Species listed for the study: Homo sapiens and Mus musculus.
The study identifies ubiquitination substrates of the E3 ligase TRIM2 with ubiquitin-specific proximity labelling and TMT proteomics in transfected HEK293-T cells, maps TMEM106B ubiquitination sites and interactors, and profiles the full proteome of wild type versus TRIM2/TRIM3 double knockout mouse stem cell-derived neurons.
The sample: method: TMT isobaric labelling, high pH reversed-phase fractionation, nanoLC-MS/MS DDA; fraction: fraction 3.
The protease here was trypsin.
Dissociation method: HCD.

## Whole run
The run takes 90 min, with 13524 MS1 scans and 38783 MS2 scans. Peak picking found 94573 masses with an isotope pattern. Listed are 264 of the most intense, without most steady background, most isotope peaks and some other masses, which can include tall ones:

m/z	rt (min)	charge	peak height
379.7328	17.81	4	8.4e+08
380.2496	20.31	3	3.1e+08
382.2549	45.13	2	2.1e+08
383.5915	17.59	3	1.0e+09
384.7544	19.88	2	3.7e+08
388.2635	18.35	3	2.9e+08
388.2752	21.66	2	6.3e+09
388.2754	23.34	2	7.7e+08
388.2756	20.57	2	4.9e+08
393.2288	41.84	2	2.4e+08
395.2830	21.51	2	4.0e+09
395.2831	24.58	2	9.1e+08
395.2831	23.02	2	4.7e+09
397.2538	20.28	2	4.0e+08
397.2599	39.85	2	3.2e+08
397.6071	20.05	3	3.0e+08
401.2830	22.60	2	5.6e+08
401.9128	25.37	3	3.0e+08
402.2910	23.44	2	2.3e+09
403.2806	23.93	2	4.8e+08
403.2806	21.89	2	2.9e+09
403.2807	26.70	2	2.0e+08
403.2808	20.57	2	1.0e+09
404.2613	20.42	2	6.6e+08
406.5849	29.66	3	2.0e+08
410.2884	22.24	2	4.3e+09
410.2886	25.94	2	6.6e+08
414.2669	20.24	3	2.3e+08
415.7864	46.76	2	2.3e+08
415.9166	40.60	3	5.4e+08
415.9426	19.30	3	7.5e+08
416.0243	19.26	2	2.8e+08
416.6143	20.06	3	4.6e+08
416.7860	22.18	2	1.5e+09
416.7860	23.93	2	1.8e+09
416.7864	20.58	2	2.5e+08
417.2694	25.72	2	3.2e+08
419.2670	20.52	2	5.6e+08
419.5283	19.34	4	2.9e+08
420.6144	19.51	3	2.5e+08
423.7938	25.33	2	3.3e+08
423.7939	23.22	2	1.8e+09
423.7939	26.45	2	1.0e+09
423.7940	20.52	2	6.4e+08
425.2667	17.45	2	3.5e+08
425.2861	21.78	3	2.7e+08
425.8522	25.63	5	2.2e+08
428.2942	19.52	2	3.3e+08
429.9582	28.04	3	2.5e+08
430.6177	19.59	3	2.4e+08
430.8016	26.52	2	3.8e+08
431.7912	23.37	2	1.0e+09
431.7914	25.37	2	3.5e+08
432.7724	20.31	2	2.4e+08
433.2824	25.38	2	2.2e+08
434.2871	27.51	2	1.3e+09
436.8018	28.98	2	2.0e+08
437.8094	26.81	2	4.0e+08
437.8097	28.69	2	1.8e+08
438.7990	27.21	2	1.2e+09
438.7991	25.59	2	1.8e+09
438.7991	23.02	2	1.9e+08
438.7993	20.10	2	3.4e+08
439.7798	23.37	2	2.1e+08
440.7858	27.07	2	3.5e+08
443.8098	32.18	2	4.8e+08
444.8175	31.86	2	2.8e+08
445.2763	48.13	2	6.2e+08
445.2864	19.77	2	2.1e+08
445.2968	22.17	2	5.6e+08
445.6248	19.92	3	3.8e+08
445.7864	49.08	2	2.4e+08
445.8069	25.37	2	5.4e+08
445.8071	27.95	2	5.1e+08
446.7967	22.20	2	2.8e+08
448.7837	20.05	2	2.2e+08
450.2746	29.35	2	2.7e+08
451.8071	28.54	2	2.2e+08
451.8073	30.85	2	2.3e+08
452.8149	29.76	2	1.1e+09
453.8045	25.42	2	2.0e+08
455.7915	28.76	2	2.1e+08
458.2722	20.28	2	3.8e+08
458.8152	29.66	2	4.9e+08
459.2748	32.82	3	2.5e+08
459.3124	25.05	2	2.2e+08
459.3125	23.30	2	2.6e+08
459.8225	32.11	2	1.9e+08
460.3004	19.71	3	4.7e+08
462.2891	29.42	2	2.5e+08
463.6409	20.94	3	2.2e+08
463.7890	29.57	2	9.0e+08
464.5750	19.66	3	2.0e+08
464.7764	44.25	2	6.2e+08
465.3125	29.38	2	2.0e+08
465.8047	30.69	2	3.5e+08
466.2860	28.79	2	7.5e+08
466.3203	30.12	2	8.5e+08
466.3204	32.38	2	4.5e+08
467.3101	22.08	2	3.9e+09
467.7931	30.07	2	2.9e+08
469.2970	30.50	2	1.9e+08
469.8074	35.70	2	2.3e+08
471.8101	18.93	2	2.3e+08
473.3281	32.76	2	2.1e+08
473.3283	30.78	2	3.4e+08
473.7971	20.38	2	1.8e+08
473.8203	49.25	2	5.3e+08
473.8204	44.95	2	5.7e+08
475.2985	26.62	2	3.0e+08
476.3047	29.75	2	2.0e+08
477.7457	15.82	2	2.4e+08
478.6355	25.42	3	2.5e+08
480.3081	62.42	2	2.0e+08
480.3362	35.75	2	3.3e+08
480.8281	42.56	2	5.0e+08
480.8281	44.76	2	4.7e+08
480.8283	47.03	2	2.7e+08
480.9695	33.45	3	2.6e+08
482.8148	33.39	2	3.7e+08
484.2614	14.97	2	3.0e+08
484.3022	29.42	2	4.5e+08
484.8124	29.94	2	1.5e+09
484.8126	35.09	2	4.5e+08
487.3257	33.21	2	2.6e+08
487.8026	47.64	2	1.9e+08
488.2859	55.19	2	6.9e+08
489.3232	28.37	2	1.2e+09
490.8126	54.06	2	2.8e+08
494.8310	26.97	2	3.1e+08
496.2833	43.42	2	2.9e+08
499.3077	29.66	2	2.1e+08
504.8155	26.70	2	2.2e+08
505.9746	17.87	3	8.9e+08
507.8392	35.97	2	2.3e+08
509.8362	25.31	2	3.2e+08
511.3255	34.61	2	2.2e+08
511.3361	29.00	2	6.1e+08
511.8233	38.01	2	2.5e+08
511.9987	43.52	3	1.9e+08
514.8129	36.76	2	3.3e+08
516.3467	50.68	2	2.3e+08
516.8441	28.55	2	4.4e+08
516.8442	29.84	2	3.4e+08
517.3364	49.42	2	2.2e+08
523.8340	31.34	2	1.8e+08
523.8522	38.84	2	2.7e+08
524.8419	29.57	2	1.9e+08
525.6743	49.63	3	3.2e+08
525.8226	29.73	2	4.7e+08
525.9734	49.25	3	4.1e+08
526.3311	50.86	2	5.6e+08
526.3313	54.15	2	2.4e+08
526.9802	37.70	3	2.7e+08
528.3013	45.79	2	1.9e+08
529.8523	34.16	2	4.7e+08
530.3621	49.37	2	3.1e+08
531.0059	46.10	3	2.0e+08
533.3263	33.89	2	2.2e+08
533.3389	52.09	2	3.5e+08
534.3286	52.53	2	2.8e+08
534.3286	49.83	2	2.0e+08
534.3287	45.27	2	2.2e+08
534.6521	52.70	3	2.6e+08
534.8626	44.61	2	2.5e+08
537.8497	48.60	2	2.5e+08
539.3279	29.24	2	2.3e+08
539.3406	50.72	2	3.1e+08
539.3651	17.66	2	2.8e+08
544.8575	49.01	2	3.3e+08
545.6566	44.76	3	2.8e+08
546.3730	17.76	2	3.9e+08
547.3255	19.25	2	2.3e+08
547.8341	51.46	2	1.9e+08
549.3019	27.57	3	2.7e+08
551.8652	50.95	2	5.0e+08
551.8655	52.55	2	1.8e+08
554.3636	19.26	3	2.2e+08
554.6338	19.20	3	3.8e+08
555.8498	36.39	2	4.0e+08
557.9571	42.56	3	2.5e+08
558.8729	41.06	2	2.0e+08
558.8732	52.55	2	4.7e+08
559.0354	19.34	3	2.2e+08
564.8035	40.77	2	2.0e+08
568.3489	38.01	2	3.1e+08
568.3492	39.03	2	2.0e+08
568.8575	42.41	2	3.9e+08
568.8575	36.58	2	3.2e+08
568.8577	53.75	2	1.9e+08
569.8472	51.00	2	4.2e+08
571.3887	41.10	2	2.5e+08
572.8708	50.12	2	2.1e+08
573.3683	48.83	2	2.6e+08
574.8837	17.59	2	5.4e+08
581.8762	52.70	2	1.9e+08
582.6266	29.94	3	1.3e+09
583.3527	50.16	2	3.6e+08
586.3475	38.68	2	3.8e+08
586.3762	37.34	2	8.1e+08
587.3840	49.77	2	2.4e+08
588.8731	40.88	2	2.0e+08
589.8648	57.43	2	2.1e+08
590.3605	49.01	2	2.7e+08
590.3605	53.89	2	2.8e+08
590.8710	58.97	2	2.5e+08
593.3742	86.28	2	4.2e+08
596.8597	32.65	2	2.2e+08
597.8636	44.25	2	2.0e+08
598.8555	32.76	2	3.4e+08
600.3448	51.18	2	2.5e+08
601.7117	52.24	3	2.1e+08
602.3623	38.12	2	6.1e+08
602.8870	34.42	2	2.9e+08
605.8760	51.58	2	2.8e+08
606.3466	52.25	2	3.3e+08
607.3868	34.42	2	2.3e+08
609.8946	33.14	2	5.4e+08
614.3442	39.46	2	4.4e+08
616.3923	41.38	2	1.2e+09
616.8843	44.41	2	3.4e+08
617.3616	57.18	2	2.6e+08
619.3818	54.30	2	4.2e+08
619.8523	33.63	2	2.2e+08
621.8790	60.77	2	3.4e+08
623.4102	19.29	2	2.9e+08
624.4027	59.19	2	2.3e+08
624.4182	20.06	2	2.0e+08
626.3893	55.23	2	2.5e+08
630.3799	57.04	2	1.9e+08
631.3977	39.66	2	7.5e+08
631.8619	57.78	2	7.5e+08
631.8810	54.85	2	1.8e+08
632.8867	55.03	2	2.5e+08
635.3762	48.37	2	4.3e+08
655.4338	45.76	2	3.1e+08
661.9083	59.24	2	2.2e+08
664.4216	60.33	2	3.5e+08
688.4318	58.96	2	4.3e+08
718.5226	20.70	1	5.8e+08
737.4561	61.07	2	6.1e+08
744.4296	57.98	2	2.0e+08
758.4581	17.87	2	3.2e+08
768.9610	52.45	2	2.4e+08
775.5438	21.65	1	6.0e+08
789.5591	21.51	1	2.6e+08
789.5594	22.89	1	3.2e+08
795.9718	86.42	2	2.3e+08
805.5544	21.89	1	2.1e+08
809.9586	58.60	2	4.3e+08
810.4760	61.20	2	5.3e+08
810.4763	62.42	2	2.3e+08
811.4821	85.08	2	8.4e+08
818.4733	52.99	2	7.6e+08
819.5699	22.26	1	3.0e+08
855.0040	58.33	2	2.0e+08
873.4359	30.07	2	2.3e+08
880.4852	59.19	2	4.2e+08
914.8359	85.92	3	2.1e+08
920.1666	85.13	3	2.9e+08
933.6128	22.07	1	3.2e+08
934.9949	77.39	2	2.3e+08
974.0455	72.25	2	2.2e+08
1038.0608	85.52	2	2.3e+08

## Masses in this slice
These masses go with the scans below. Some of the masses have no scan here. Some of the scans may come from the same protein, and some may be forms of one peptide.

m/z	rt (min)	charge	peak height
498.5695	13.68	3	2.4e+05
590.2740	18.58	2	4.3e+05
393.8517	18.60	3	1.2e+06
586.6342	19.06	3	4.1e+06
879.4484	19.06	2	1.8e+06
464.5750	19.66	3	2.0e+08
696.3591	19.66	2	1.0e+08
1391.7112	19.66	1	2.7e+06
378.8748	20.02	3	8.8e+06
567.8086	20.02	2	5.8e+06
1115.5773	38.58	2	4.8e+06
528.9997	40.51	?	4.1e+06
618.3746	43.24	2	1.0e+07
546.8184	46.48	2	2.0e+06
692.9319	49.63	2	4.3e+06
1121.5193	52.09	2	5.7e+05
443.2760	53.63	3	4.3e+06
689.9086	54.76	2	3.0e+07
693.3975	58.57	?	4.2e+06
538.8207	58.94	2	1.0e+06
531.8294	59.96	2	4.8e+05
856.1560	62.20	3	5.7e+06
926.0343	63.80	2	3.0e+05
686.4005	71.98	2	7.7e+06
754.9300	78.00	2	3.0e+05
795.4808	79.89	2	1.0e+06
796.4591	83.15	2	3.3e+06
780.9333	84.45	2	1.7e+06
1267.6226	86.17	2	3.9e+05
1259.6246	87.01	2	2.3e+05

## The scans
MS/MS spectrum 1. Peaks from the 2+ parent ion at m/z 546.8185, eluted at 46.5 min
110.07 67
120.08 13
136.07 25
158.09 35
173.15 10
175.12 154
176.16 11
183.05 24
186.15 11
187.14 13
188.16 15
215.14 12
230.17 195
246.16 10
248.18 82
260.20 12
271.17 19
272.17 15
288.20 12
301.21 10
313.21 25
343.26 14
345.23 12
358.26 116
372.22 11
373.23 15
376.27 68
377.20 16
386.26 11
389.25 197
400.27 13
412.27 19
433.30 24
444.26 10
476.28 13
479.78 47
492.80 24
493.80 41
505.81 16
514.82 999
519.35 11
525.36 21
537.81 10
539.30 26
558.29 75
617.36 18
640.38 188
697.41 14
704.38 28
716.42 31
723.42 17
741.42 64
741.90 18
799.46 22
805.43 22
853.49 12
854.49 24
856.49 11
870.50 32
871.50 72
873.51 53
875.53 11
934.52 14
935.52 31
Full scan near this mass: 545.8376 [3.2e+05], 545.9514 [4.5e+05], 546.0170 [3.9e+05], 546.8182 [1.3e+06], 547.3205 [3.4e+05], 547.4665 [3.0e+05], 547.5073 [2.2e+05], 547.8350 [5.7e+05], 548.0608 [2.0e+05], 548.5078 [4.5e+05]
Ranking:
- [TMT6plex]-M[Oxidation]VLDTLR: 0.99
Source protein: Solute carrier family 35 member F6 (Slc35f6, Q8VE96)
Fragment assignments: {"prec-CH4SO²⁺": 514.82, "y3": 389.25, "tag ion": 230.17, "b4-CH4SO": 640.38, "y1": 175.12, "y1-NH3": 158.09, "y6": 716.42, "b4": 704.38, "b5": 805.43, "b3-CH4SO": 525.36, "b2-CH4SO": 412.27, "y2-NH3": 271.17, "y5": 617.36, "b1": 377.20, "b2": 476.28, "y2": 288.20, "y3-NH3": 372.22, "prec-H2O²⁺": 537.81}

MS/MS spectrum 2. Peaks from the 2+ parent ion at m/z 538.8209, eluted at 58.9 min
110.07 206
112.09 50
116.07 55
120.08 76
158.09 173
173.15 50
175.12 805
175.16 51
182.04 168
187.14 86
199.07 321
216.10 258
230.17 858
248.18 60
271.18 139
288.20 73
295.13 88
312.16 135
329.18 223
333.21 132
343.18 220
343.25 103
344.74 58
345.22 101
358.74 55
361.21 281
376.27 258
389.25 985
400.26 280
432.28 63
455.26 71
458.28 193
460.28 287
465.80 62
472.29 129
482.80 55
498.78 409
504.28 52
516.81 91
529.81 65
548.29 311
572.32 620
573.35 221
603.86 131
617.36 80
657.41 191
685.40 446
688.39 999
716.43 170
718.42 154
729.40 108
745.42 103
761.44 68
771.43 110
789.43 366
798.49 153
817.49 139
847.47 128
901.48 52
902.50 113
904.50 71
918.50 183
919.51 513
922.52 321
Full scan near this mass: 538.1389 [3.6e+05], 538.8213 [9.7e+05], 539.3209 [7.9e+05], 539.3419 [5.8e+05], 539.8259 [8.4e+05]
Compared with scan 1, this peptide measures about 16.00 Da lighter. Shared peaks include scan 1's y1, y2, y3, y5 and y6. Moved by the same mass: scan 1's b1 to 361.21, b2 to 460.28, b4 to 688.39, b5 to 789.43.
Ranking:
- [TMT6plex]-MVLDTLR: 0.99
Source protein: Solute carrier family 35 member F6 (Slc35f6, Q8VE96)
Fragment assignments: {"b4": 688.39, "y3": 389.25, "tag ion": 230.17, "y1": 175.12, "b5": 789.43, "b2": 460.28, "b1": 361.21, "y1-NH3": 158.09, "y6": 716.43, "y2-NH3": 271.18, "a1": 333.21, "b5-H2O": 771.43, "y5": 617.36, "y2": 288.20, "a5": 761.44, "prec-H2O²⁺": 529.81, "a2": 432.28, "y4": 504.28, "imm R-NH3": 112.09}

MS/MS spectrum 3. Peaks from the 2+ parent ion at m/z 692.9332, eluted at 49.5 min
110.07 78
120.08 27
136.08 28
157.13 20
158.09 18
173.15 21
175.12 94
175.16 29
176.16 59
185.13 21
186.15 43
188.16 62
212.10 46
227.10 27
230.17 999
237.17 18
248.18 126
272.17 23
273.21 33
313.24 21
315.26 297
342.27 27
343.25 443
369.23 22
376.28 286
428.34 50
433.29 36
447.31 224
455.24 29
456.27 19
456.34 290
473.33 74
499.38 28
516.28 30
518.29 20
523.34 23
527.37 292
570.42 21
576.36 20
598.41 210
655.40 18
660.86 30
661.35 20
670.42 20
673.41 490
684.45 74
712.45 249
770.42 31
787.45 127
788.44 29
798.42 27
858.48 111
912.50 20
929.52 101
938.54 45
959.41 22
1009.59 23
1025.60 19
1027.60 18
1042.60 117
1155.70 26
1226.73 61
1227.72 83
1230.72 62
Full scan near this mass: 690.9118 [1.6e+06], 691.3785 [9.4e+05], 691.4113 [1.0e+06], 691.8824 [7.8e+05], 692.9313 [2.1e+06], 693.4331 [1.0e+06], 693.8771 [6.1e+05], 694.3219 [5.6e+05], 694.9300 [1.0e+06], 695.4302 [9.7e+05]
Ranking:
- [TMT6plex]-ILAANPEAK[TMT6plex]: 0.99
Source protein: SUN domain-containing ossification factor (Suco, Q8C341)
Fragment assignments: {"tag ion": 230.17, "y4": 673.41, "b1": 343.25, "a1": 315.26, "b3": 527.37, "b2": 456.34, "y1": 376.28, "b5": 712.45, "y2": 447.31, "b4": 598.41, "y5": 787.45, "y8": 1042.60, "y6": 858.48, "y7": 929.52, "a2": 428.34, "int. NP": 212.10, "y5-NH3": 770.42, "a3": 499.38, "int. PE": 227.10, "b8": 1009.59, "a4": 570.42, "int. LA": 185.13, "y3": 576.36, "y7-NH3": 912.50, "int. LA-CO": 157.13, "y4-H2O": 655.40}

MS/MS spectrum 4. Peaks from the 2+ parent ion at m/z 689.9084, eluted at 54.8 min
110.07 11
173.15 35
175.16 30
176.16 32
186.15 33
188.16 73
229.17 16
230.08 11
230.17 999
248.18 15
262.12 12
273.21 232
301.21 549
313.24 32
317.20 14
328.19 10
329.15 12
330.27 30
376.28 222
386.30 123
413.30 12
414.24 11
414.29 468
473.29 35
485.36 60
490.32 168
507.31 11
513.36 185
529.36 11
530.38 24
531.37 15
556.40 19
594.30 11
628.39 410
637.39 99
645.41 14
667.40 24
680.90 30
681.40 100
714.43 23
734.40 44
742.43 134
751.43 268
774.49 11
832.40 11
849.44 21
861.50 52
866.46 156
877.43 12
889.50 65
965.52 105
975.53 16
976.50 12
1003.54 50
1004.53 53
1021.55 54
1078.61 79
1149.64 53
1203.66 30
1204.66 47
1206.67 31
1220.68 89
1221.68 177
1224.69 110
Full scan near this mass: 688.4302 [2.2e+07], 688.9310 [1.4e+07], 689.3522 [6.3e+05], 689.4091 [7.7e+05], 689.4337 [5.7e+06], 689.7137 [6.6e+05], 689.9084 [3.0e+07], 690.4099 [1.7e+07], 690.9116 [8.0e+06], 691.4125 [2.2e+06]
Ranking:
- [TMT6plex]-ALVDNFNK[TMT6plex]: 0.99
Source protein: Protein disulfide isomerase Creld1 (Creld1, Q91XD7)
Fragment assignments: {"tag ion": 230.17, "b1": 301.21, "b2": 414.29, "b4": 628.39, "y4": 751.43, "a1": 273.21, "y1": 376.28, "b3": 513.36, "y2": 490.32, "y5": 866.46, "b5": 742.43, "a2": 386.30, "y6": 965.52, "prec-NH3²⁺": 681.40, "y3": 637.39, "y7": 1078.61, "b6": 889.50, "a3": 485.36, "a6": 861.50, "b7": 1003.54, "y4-NH3": 734.40, "y2-NH3": 473.29, "prec-H2O²⁺": 680.90, "a5": 714.43, "y5-NH3": 849.44, "int. NF": 262.12, "int. VDN": 329.15, "int. DN": 230.08, "int. LVD": 328.19}

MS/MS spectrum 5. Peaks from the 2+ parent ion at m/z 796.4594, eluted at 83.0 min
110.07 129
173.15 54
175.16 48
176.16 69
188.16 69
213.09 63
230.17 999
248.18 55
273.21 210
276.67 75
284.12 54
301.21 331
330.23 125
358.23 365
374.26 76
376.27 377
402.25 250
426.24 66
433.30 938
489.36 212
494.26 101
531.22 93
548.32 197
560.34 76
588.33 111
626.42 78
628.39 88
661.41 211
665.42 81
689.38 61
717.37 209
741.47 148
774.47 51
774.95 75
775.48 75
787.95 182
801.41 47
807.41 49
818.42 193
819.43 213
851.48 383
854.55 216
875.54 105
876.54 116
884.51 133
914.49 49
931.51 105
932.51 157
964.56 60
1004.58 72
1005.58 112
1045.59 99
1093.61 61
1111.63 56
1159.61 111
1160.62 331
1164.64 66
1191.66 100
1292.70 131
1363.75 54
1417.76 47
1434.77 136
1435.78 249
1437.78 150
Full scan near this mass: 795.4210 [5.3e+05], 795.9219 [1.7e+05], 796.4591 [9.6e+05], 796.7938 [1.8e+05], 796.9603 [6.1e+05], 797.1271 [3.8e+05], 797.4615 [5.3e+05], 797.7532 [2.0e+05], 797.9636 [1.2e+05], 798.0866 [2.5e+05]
Ranking:
- [TMT6plex]-ATWETILDGK[TMT6plex]: 0.99
Source protein: Polycomb protein Suz12 (Suz12, Q80U70)
Fragment assignments: {"tag ion": 230.17, "y2": 433.30, "y1": 376.27, "b1": 301.21, "b2": 402.25, "y4": 661.41, "a1": 273.21, "b4": 717.37, "y3": 548.32, "b5": 818.42, "y6 iso1": 876.54, "b8": 1159.61, "b3": 588.33, "b6": 931.51, "y6": 875.54, "a3": 560.34, "a2": 374.26, "y7": 1004.58, "a4": 689.38}
Another precursor seems to contribute: [TMT6plex]-QPPLADLEALNLSGNHLK[TMT6plex] (3+), giving y2 489.36, y3 626.42, b4 665.42, b6 851.48, y6 884.51, b7 964.56, b8 1093.61, b9 1164.64

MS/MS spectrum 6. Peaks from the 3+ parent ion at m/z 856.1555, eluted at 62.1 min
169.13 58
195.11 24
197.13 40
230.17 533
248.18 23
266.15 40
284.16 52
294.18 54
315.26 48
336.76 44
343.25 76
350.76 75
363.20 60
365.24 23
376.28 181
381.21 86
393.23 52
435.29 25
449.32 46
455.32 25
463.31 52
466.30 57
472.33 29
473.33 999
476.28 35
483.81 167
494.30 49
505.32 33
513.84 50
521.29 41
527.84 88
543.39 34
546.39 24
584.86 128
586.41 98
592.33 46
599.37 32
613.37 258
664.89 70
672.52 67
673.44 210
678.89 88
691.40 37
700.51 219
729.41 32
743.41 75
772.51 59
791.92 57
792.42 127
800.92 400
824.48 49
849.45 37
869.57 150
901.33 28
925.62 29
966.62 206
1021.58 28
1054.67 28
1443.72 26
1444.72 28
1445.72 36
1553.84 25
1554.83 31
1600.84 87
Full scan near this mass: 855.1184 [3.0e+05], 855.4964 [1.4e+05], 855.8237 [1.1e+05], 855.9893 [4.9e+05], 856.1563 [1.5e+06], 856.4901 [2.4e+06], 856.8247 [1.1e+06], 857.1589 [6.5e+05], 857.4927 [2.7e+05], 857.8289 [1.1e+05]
Ranking:
- [TMT6plex]-LK[TMT6plex]PQENGMEDPPVSLPK[TMT6plex]: 0.99
Source protein: Nucleolar protein 56 (Nop56, Q9D6Z1)
Fragment assignments: {"y2": 473.33, "tag ion": 230.17, "b10²⁺": 800.92, "b7²⁺": 613.37, "b2": 700.51, "y4": 673.44, "y7": 966.62, "y1": 376.28, "y7²⁺": 483.81, "y6": 869.57, "b6²⁺": 584.86, "y3": 586.41, "b5²⁺": 527.84, "b8²⁺": 678.89, "b10": 1600.84, "int. PPVS": 381.21, "b1": 343.25, "b9²⁺": 743.41, "b2²⁺": 350.76, "a2": 672.52, "y5": 772.51, "int. PV-CO": 169.13, "b10-H2O²⁺": 791.92, "int. PPV": 294.18, "int. PVS": 284.16, "b4²⁺": 463.31, "int. PPVSL": 494.30, "a1": 315.26, "int. PV": 197.13, "int. PVS-H2O": 266.15, "b11²⁺": 849.45, "b4": 925.62, "b5": 1054.67, "y2-H2O": 455.32, "y6²⁺": 435.29, "int. PP": 195.11}

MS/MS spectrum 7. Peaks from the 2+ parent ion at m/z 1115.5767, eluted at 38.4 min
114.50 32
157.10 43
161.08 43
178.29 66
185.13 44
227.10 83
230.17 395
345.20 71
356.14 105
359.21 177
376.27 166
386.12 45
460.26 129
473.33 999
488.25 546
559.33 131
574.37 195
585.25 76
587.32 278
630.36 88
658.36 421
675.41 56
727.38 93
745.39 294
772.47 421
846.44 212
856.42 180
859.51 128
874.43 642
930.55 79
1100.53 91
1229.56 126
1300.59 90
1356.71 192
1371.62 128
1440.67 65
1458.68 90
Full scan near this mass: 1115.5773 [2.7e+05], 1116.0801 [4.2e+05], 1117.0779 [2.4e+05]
Ranking:
- [TMT6plex]-EEVASEPEEAASPTTPK[TMT6plex]: 0.99
Source protein: Nucleolar protein 56 (Nop56, Q9D6Z1)
Fragment assignments: {"y2": 473.33, "b6": 874.43, "b2": 488.25, "y5": 772.47, "b4": 658.36, "tag ion": 230.17, "b5": 745.39, "b3": 587.32, "a6": 846.44, "y3": 574.37, "y11": 1356.71, "b6-H2O": 856.42, "b1": 359.21, "y1": 376.27, "a3": 559.33, "a2": 460.26, "y6": 859.51, "b9": 1229.56, "int. EPE": 356.14, "b5-H2O": 727.38, "b8": 1100.53, "b12": 1458.68, "b10": 1300.59, "a4": 630.36, "int. EP": 227.10, "y7": 930.55, "b12-H2O": 1440.67, "y4": 675.41}

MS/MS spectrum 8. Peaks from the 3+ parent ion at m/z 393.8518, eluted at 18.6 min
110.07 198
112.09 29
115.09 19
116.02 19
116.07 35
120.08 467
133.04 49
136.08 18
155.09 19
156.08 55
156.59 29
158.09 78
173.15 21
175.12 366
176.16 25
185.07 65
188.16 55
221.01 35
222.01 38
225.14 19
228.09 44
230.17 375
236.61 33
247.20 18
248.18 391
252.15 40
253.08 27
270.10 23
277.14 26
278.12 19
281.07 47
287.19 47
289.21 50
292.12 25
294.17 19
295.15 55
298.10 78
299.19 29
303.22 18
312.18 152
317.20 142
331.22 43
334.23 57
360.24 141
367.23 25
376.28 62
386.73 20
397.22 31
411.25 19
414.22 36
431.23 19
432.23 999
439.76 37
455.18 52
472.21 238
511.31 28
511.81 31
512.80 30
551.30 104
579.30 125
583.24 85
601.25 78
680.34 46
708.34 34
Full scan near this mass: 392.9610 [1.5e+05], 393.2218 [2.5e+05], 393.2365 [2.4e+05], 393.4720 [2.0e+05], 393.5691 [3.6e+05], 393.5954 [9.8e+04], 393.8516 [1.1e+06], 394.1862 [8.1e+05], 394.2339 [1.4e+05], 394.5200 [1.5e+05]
Ranking:
- [TMT6plex]-SDFEC[Carbamidomethyl]HR: 0.99
Source protein: Protein disulfide isomerase Creld1 (Creld1, Q91XD7)
Fragment assignments: {"b2": 432.23, "imm F": 120.08, "tag ion": 230.17, "y1": 175.12, "y3": 472.21, "imm H": 110.07, "y2": 312.18, "b1": 317.20, "b3": 579.30, "a3": 551.30, "y4-H2O": 583.24, "y1-NH3": 158.09, "y4": 601.25, "int. C[Carbamidomethyl]H": 298.10, "y2-NH3": 295.15, "y3-NH3": 455.18, "a1": 289.21, "imm C(cam)": 133.04, "a4": 680.34, "y3-NH3²⁺": 228.09, "b2-H2O": 414.22, "b4": 708.34, "y3²⁺": 236.61, "imm R-NH3": 112.09, "y2²⁺": 156.59, "y4-H2O²⁺": 292.12, "int. C[Carbamidomethyl]H-CO": 270.10, "y2-H2O": 294.17}

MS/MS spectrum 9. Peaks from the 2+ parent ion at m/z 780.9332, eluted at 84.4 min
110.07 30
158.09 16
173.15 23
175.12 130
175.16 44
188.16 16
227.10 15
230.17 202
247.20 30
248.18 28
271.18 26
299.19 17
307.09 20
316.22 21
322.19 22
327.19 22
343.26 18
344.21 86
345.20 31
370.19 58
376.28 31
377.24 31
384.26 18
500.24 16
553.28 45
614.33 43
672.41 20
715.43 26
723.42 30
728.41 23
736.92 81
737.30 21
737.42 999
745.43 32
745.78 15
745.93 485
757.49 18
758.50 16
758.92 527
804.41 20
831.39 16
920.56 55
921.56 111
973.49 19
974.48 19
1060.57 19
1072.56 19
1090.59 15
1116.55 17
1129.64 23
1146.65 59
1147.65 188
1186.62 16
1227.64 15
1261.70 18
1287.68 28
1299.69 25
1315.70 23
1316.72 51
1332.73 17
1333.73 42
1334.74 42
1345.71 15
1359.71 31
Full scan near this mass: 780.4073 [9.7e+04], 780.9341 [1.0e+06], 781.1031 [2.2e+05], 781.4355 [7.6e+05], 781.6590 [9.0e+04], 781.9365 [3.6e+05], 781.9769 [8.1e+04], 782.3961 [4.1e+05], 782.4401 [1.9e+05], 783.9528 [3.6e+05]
Ranking: no peptide assigned

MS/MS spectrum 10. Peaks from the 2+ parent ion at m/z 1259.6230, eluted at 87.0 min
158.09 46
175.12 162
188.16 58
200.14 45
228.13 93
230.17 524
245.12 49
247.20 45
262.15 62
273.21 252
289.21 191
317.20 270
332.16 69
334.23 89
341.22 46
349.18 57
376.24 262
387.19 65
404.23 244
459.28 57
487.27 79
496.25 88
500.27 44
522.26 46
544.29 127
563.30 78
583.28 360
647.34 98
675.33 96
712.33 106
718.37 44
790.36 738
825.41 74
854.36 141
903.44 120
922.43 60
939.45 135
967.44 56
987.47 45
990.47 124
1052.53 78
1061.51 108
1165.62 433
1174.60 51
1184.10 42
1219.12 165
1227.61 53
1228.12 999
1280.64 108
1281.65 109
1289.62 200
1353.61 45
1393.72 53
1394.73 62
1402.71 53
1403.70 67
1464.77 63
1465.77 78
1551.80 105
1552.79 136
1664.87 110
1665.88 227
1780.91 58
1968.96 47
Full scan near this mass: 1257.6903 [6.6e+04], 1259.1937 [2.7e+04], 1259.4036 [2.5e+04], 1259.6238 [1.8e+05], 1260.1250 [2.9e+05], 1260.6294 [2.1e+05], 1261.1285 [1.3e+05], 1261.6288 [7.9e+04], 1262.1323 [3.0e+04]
Ranking:
- [TMT6plex]-SSMGM[Oxidation]DISAIDLINIESFSSR: 0.60
- [TMT6plex]-SSM[Oxidation]GMDISAIDLINIESFSSR: 0.40
The peaks do not settle the modification site.
Source protein: Nucleolar protein 56 (Nop56, Q9D6Z1)
Fragment assignments (best match): {"b6-CH4SO": 790.36, "tag ion": 230.17, "y10": 1165.62, "y5": 583.28, "b1": 317.20, "a2": 376.24, "b2": 404.23, "b11-CH4SO": 1289.62, "a1": 289.21, "y1": 175.12, "b6": 854.36, "y14 iso1": 1552.79, "y8": 939.45, "b8-CH4SO": 990.47, "b7-CH4SO": 903.44, "y15": 1664.87, "y11 iso1": 1281.65, "y11": 1280.64, "b9-CH4SO": 1061.51, "y6": 712.33, "y14": 1551.80, "b5-CH4SO": 675.33, "y4": 496.25, "y13 iso1": 1465.77, "y9": 1052.53, "y7": 825.41, "y3-NH3": 332.16, "b12-CH4SO iso1": 1403.70, "int. DISA": 387.19, "y13": 1464.77, "y12 iso1": 1394.73, "y2": 262.15, "y8-NH3": 922.43, "y3": 349.18, "b7": 967.44, "b12-CH4SO": 1402.71, "y12": 1393.72, "b10-CH4SO": 1174.60, "y2-NH3": 245.12, "y1-NH3": 158.09, "int. LIN": 341.22, "b11": 1353.61}

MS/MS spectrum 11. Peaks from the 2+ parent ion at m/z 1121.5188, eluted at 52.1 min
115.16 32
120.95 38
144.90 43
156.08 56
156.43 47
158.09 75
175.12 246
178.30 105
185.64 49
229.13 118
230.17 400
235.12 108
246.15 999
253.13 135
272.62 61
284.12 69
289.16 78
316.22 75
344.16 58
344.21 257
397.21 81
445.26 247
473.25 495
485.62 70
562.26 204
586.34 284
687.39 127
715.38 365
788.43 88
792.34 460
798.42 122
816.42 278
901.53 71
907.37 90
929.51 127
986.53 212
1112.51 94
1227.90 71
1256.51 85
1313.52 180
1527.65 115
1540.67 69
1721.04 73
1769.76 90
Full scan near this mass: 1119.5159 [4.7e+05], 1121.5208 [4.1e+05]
Ranking:
- [TMT6plex]-NELETLGYGEDTESNDAR: 0.99
Source protein: PHD finger protein 3 (Phf3, B2RQG2)
Fragment assignments: {"y2": 246.15, "b2": 473.25, "y7": 792.34, "tag ion": 230.17, "b4": 715.38, "b3": 586.34, "b5": 816.42, "b1": 344.21, "a2": 445.26, "y1": 175.12, "b7": 986.53, "y5": 562.26, "y12": 1313.52, "a4": 687.39, "b6": 929.51, "b5-H2O": 798.42, "y2-NH3": 229.13, "y14": 1527.65, "prec-H2O²⁺": 1112.51, "y8": 907.37, "y16": 1769.76, "a5": 788.43, "a1": 316.22, "y1-NH3": 158.09, "y3-NH3": 344.16}

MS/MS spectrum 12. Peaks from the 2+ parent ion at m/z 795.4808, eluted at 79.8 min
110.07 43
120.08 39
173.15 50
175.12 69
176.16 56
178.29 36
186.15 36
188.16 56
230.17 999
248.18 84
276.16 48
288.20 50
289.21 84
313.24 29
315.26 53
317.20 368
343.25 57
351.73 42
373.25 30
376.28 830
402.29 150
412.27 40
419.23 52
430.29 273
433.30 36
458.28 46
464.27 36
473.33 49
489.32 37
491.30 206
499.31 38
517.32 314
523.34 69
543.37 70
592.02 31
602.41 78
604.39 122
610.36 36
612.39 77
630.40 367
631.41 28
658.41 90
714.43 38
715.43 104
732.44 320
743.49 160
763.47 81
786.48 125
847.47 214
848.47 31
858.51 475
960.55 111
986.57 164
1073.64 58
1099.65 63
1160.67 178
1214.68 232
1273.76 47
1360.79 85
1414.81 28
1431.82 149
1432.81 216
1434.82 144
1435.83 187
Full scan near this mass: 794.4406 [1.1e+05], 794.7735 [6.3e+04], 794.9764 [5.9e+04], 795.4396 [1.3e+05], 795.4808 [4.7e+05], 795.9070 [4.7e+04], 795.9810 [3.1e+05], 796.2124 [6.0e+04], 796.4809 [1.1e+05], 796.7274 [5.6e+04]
Ranking:
- [TMT6plex]-SISLLDQLDK[TMT6plex]: 0.99
Source protein: Nucleolar protein 56 (Nop56, Q9D6Z1)
Fragment assignments: {"tag ion": 230.17, "y1": 376.28, "b6": 858.51, "b1": 317.20, "b4": 630.40, "y4": 732.44, "b3": 517.32, "b2": 430.29, "b9": 1214.68, "y5": 847.47, "y2": 491.30, "y8": 1160.67, "b7": 986.57, "b5": 743.49, "a2": 402.29, "prec-H2O²⁺": 786.48, "y3": 604.39, "y6": 960.55, "a1": 289.21, "a4": 602.41, "b4-H2O": 612.39, "b8": 1099.65, "y7": 1073.64, "y9": 1273.76, "b2-H2O": 412.27, "y4-H2O": 714.43, "a3": 489.32}

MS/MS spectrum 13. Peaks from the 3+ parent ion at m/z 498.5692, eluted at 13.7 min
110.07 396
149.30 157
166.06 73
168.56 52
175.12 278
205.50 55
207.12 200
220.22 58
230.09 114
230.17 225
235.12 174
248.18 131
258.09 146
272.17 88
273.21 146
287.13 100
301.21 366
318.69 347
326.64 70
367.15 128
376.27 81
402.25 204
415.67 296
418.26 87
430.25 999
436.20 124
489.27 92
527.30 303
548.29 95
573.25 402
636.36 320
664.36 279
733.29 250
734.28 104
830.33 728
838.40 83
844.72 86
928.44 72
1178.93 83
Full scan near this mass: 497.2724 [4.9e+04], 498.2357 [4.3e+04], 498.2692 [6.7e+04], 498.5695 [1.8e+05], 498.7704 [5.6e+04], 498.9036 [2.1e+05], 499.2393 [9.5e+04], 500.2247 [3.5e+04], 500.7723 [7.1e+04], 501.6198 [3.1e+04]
Ranking:
- [TMT6plex]-AEPHPC[Carbamidomethyl]HTC[Carbamidomethyl]R: 0.99
Source protein: Protein disulfide isomerase Creld1 (Creld1, Q91XD7)
Fragment assignments: {"b2": 430.25, "y6": 830.33, "y4": 573.25, "imm H": 110.07, "b1": 301.21, "a4": 636.36, "b3": 527.30, "y6²⁺": 415.67, "b4": 664.36, "y1": 175.12, "y5": 733.29, "tag ion": 230.17, "a2": 402.25, "int. PH-CO": 207.12, "int. PH": 235.12, "int. PC[Carbamidomethyl]": 258.09, "a1": 273.21, "y5²⁺": 367.15, "y3": 436.20, "int. PC[Carbamidomethyl]-CO": 230.09, "y4²⁺": 287.13}

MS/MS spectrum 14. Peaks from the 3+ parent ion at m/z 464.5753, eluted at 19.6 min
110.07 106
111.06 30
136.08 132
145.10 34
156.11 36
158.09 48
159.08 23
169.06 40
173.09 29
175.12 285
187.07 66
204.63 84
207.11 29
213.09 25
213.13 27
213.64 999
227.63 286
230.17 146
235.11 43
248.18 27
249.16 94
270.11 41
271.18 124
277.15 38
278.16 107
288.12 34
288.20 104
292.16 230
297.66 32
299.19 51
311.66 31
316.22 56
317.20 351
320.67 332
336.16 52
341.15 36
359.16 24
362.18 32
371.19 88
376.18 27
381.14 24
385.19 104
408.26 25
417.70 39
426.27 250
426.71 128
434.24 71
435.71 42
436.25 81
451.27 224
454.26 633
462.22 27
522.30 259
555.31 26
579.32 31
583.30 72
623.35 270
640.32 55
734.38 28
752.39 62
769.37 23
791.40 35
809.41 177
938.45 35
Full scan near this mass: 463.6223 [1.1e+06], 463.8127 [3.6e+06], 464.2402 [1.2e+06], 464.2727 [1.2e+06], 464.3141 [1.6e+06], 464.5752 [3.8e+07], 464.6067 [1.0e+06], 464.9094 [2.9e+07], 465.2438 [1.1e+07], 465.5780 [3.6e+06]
Ranking:
- [TMT6plex]-SHEGETAYIR: 0.99
Source protein: Serine/arginine-rich splicing factor 1 (Srsf1, Q6PDM2)
Fragment assignments: {"b2": 454.26, "b1": 317.20, "b4²⁺": 320.67, "b2²⁺": 227.63, "y1": 175.12, "y5": 623.35, "y4": 522.30, "a2": 426.27, "b3²⁺": 292.16, "y3": 451.27, "y7": 809.41, "tag ion": 230.17, "imm Y": 136.08, "b6-H2O²⁺": 426.71, "y2-NH3": 271.18, "imm H": 110.07, "b5²⁺": 385.19, "y2": 288.20, "int. YI-CO": 249.16, "b2-H2O": 436.25, "b3": 583.30, "y3-NH3": 434.24, "int. EG": 187.07, "y6": 752.39, "b4": 640.32, "int. TAY": 336.16, "y1-NH3": 158.09, "int. AY": 235.11, "b6²⁺": 435.71, "int. GET-H2O": 270.11, "int. EG-H2O": 169.06, "int. YI": 277.15, "y7-H2O": 791.40, "y8": 938.45, "int. TA-CO": 145.10, "int. GET": 288.12, "b4-H2O²⁺": 311.66, "int. AY-CO": 207.11, "int. TA": 173.09, "y6-H2O": 734.38, "b5-H2O²⁺": 376.18, "b7-H2O²⁺": 462.22, "a3": 555.31, "int. GETA": 359.16, "b5": 769.37, "int. EG-CO": 159.08}

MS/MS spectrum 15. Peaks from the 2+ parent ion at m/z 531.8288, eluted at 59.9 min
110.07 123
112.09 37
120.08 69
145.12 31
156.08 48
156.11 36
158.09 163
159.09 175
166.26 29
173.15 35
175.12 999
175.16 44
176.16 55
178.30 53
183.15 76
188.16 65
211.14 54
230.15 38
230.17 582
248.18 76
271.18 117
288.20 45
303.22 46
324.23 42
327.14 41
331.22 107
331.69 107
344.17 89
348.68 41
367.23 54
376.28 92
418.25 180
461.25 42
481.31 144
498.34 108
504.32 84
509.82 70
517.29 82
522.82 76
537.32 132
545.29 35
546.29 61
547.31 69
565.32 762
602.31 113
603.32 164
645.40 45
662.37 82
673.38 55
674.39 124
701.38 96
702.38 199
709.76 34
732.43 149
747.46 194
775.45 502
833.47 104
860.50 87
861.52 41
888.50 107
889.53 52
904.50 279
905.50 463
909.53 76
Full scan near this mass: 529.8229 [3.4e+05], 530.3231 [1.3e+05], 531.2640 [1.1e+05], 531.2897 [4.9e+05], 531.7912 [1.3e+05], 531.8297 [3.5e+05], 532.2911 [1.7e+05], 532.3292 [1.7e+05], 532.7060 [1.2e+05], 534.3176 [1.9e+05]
Ranking:
- [TMT6plex]-TSFPLIR: 0.90
Source protein: SUN domain-containing ossification factor (Suco, Q8C341)
Fragment assignments: {"y1": 175.12, "b3": 565.32, "tag ion": 230.17, "b5": 775.45, "a5": 747.46, "b2": 418.25, "y1-NH3": 158.09, "y6": 732.43, "y4-NH3": 481.31, "a3": 537.32, "y2-NH3": 271.18, "y4": 498.34, "b1": 331.22, "b4": 662.37, "prec-H2O²⁺": 522.82, "int. PL-CO": 183.15, "b3-H2O": 547.31, "imm F": 120.08, "int. PL": 211.14, "a1": 303.22, "y5": 645.40, "y2": 288.20, "int. PLI": 324.23, "imm R-NH3": 112.09}

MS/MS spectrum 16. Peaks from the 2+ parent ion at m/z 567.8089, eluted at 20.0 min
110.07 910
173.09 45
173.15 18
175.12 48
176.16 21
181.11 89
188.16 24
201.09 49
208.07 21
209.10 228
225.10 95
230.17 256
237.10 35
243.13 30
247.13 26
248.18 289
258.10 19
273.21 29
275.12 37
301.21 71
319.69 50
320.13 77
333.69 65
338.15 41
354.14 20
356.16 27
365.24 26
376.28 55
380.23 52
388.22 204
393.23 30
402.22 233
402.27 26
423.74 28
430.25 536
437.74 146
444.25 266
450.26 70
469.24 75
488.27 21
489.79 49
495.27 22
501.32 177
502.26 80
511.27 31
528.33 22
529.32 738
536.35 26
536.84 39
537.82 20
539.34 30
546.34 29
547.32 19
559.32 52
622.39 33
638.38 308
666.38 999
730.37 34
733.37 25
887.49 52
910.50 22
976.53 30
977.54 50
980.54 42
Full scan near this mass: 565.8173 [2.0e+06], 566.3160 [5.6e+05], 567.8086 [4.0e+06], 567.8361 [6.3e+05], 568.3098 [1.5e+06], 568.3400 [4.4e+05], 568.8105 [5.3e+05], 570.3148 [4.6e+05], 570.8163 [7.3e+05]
Ranking:
- [TMT6plex]-AEVHHAEL: 0.98
Source protein: Stromal cell-derived factor 2 (Sdf2, Q9DCT5)
Fragment assignments: {"b4": 666.38, "imm H": 110.07, "b3": 529.32, "b2": 430.25, "a4": 638.38, "tag ion": 230.17, "b5²⁺": 402.22, "int. HA": 209.10, "a3": 501.32, "b6²⁺": 437.74, "int. HA-CO": 181.11, "b7²⁺": 502.26, "int. HAE-H2O": 320.13, "y4": 469.24, "b1": 301.21, "b4²⁺": 333.69, "int. AE": 201.09, "int. AE-CO": 173.09, "int. HAE": 338.15, "int. HH": 275.12, "y2-H2O": 243.13, "a1": 273.21, "int. HH-CO": 247.13}

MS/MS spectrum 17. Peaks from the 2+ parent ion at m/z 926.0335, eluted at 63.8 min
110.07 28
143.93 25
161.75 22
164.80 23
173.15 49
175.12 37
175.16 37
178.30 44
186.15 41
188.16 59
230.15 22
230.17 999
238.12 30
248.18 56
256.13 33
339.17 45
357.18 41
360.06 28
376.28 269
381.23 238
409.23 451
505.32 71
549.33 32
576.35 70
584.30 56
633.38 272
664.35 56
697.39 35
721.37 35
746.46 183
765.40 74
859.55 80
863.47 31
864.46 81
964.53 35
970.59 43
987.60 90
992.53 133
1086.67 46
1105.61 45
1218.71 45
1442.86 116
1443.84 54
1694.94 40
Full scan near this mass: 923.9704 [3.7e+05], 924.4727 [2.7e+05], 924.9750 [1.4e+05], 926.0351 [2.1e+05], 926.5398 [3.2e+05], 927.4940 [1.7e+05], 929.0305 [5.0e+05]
Ranking: unassigned

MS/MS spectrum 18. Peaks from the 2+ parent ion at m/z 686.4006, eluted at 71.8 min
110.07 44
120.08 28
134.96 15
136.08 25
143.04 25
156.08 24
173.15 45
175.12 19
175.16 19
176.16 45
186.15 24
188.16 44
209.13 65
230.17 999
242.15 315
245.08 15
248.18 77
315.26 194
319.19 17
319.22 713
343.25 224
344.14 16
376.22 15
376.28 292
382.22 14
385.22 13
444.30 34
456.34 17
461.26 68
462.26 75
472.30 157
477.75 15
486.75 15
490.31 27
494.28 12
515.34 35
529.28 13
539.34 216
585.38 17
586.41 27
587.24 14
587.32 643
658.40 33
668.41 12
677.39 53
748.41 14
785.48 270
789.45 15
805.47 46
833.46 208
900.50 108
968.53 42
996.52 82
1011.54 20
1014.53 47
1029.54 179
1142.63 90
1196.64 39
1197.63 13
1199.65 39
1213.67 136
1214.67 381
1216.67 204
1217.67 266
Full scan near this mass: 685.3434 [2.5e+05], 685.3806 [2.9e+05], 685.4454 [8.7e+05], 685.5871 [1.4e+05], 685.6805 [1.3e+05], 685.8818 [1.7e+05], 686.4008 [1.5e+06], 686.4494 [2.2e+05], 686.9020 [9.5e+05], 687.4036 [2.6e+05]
Ranking:
- [TMT6plex]-IEDVFYK[TMT6plex]: 0.95
Source protein: Serine/arginine-rich splicing factor 1 (Srsf1, Q6PDM2)
Fragment assignments: {"tag ion": 230.17, "b3": 587.32, "y1": 376.28, "y4": 785.48, "b1": 343.25, "y2": 539.34, "b5": 833.46, "a1": 315.26, "y6": 1029.54, "b2": 472.30, "y5": 900.50, "b6": 996.52, "prec-H2O²⁺": 677.39, "a5": 805.47, "a6": 968.53, "a2": 444.30, "imm F": 120.08, "imm Y": 136.08, "y6-H2O": 1011.54, "int. EDV": 344.14}

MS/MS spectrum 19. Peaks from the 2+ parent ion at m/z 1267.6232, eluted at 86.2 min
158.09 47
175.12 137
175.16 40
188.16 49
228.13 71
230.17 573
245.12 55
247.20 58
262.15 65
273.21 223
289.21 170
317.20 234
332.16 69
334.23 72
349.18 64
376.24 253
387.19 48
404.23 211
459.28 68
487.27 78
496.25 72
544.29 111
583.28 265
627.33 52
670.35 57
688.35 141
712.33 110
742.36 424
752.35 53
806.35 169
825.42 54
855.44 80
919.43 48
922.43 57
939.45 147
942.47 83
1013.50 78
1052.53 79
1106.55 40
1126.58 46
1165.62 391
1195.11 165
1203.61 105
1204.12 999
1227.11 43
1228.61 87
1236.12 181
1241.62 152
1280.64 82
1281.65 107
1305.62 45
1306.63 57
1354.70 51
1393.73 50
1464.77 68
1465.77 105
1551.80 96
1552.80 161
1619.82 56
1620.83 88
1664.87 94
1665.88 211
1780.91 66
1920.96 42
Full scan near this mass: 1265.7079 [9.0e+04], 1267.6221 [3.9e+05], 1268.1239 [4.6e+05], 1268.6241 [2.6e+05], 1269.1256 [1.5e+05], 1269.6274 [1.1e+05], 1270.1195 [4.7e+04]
Ranking:
- [TMT6plex]-SSM[Oxidation]GM[Oxidation]DISAIDLINIESFSSR: 0.99
Source protein: Nucleolar protein 56 (Nop56, Q9D6Z1)
Fragment assignments: {"tag ion": 230.17, "y10": 1165.62, "y5": 583.28, "a2": 376.24, "b1": 317.20, "b2": 404.23, "a1": 289.21, "b6-CH4SO": 806.35, "y14 iso1": 1552.80, "y8": 939.45, "y1": 175.12, "b4-CH4SO": 544.29, "y6": 712.33, "y11 iso1": 1281.65, "y13 iso1": 1465.77, "y14": 1551.80, "y15": 1664.87, "y11": 1280.64, "y9": 1052.53, "b3-CH4SO": 487.27, "y4": 496.25, "y3-NH3": 332.16, "y13": 1464.77, "y2": 262.15, "y3": 349.18, "b11-CH4SO iso1": 1306.63, "y8-NH3": 922.43, "y2-NH3": 245.12, "y7": 825.42, "y12": 1393.73, "int. DISA": 387.19, "b7-CH4SO": 919.43, "y1-NH3": 158.09, "b11-CH4SO": 1305.62}

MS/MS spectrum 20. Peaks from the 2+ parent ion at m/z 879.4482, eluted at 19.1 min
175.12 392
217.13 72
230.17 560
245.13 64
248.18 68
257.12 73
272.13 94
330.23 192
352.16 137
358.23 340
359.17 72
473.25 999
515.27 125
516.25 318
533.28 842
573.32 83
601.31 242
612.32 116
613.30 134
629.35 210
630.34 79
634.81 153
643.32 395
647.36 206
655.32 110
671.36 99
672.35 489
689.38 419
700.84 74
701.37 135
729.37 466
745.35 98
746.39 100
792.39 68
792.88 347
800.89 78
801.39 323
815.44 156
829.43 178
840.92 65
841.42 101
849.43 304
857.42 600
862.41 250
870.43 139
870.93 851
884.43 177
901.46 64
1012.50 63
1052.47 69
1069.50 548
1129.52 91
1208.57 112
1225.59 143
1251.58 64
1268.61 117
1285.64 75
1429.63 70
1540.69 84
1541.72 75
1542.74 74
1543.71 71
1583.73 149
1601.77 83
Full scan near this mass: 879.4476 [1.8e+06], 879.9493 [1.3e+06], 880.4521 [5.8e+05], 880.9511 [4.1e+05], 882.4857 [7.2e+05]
Ranking:
- [TMT6plex]-QDQQQPDRPFNR: 0.99
Source protein: PHD finger protein 3 (Phf3, B2RQG2)
Fragment assignments: {"b2": 473.25, "prec-NH3²⁺": 870.93, "y4": 533.28, "b5": 857.42, "tag ion": 230.17, "b7": 1069.50, "y5-NH3": 672.35, "b4": 729.37, "y5": 689.38, "y10²⁺": 643.32, "y1": 175.12, "b1": 358.23, "y4-NH3": 516.25, "b3": 601.31, "a1": 330.23, "a5": 829.43, "y7-NH3": 884.43, "y10-NH3²⁺": 634.81, "b8": 1225.59, "prec-H2O²⁺": 870.43, "a4": 701.37, "b8²⁺": 613.30, "y4-H2O": 515.27, "y10-NH3": 1268.61, "b8-NH3": 1208.57, "y2-NH3": 272.13, "a3": 573.32, "y10": 1285.64, "int. QQ": 257.12, "int. PF-CO": 217.13, "int. PFN": 359.17, "b7-NH3": 1052.47, "b11²⁺": 792.39, "int. PF": 245.13, "y7": 901.46, "y8-NH3": 1012.50}

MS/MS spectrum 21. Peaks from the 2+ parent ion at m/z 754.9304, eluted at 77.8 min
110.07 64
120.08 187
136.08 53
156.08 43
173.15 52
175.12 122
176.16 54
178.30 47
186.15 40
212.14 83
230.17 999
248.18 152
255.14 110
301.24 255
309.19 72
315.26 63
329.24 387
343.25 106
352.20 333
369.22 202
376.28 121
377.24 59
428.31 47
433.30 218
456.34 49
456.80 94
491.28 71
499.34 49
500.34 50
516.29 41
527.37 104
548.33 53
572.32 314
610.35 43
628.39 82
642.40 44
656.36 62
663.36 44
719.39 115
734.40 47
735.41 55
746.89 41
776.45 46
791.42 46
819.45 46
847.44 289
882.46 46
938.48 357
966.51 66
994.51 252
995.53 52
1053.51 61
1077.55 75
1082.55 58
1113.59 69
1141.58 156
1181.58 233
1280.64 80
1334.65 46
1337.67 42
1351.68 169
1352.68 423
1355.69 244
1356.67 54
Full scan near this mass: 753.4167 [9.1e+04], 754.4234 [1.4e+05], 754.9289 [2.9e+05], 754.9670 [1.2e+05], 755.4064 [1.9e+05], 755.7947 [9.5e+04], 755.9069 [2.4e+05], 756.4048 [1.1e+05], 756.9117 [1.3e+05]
Ranking:
- [TMT6plex]-VVAEFWDGK[TMT6plex]: 0.99
Source protein: N-acetyltransferase ESCO2 (Esco2, Q8CIB9)
Fragment assignments: {"tag ion": 230.17, "b1": 329.24, "a1": 301.24, "y2": 433.30, "imm F": 120.08, "y1": 376.28, "b4": 628.39, "y3": 548.33, "b3": 499.34, "b2": 428.31, "y4": 734.40}

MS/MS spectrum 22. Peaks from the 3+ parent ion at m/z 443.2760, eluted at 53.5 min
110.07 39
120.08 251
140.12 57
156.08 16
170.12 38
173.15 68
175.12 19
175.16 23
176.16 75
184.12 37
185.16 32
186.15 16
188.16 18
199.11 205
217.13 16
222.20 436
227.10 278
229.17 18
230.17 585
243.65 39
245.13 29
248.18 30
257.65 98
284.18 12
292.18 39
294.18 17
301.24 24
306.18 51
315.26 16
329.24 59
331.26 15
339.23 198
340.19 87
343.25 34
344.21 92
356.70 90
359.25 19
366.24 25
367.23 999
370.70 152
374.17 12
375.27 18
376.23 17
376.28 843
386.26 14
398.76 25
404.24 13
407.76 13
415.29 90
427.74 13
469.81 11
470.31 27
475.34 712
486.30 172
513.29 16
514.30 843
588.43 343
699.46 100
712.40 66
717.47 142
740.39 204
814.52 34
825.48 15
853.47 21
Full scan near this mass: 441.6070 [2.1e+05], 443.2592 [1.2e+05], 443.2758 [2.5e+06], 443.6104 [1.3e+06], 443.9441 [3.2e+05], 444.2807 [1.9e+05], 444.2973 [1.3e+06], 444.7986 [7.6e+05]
Ranking:
- [TMT6plex]-HFPELVK[TMT6plex]: 0.99
Source protein: Nucleolar protein 56 (Nop56, Q9D6Z1)
Fragment assignments: {"b1": 367.23, "y1": 376.28, "b2": 514.30, "y2": 475.34, "tag ion": 230.17, "y3": 588.43, "int. PE": 227.10, "imm F": 120.08, "int. PE-CO": 199.11, "b4": 740.39, "a1": 339.23, "a2": 486.30, "b4²⁺": 370.70, "y4": 717.47, "y4-H2O": 699.46, "b2²⁺": 257.65, "int. PEL": 340.19, "a4": 712.40, "b3²⁺": 306.18, "imm H": 110.07, "b1²⁺": 184.12, "y5": 814.52, "int. FP": 245.13, "y5-H2O²⁺": 398.76, "b5": 853.47, "y1-NH3": 359.25, "int. FP-CO": 217.13, "a5": 825.48, "y5²⁺": 407.76, "int. FPE": 374.17}

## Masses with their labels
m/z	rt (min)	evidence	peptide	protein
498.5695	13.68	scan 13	[TMT6plex]-AEPHPC[Carbamidomethyl]HTC[Carbamidomethyl]R	Creld1
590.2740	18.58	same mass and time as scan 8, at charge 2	[TMT6plex]-SDFEC[Carbamidomethyl]HR	Creld1
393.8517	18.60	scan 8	[TMT6plex]-SDFEC[Carbamidomethyl]HR	Creld1
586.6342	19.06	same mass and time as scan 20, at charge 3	[TMT6plex]-QDQQQPDRPFNR	Phf3
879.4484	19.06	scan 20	[TMT6plex]-QDQQQPDRPFNR	Phf3
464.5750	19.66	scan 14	[TMT6plex]-SHEGETAYIR	Srsf1
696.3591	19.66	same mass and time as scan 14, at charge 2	[TMT6plex]-SHEGETAYIR	Srsf1
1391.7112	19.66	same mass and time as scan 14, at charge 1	[TMT6plex]-SHEGETAYIR	Srsf1
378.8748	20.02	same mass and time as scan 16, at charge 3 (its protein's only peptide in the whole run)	[TMT6plex]-AEVHHAEL	Sdf2 (rests on one peptide)
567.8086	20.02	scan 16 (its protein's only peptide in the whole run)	[TMT6plex]-AEVHHAEL	Sdf2 (rests on one peptide)
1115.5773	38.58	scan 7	[TMT6plex]-EEVASEPEEAASPTTPK[TMT6plex]	Nop56
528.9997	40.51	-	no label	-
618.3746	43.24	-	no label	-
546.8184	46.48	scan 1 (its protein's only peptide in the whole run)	[TMT6plex]-M[Oxidation]VLDTLR	Slc35f6 (rests on one peptide)
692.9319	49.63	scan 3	[TMT6plex]-ILAANPEAK[TMT6plex]	Suco
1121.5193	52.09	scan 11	[TMT6plex]-NELETLGYGEDTESNDAR	Phf3
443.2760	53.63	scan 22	[TMT6plex]-HFPELVK[TMT6plex]	Nop56
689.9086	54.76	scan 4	[TMT6plex]-ALVDNFNK[TMT6plex]	Creld1
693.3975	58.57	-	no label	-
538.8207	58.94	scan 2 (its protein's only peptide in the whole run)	[TMT6plex]-MVLDTLR	Slc35f6 (rests on one peptide)
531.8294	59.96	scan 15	[TMT6plex]-TSFPLIR	Suco
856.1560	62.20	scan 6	[TMT6plex]-LK[TMT6plex]PQENGMEDPPVSLPK[TMT6plex]	Nop56
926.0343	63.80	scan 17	no label	-
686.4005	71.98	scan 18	[TMT6plex]-IEDVFYK[TMT6plex]	Srsf1
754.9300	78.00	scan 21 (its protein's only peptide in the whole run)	[TMT6plex]-VVAEFWDGK[TMT6plex]	Esco2 (rests on one peptide)
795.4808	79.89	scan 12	[TMT6plex]-SISLLDQLDK[TMT6plex]	Nop56
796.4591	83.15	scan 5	[TMT6plex]-ATWETILDGK[TMT6plex]	Suz12
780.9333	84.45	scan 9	no label	-
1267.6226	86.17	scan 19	[TMT6plex]-SSM[Oxidation]GM[Oxidation]DISAIDLINIESFSSR	Nop56
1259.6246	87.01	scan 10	[TMT6plex]-SSMGM[Oxidation]DISAIDLINIESFSSR (site uncertain)	Nop56

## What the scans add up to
- Scans 3 and 15: 2 peptides of SUN domain-containing ossification factor (Suco, Q8C341). These scans cover residues 318-326 and 1068-1074 of its 1250 residues.
- Scans 4, 8 and 13: 3 peptides of Protein disulfide isomerase Creld1 (Creld1, Q91XD7). These scans cover residues 41-58 and 101-107 of its 420 residues.
- Scans 6, 7, 10, 12, 19 and 22: 5 peptides of Nucleolar protein 56 (Nop56, Q9D6Z1). These scans cover residues 171-180, 196-202, 250-270, 484-500 and 532-548 of its 580 residues.
- Scans 11 and 20: 2 peptides of PHD finger protein 3 (Phf3, B2RQG2). These scans cover residues 381-398 and 1888-1899 of its 2025 residues.
- Scans 14 and 18: 2 peptides of Serine/arginine-rich splicing factor 1 (Srsf1, Q6PDM2). These scans cover residues 32-38 and 182-191 of its 248 residues.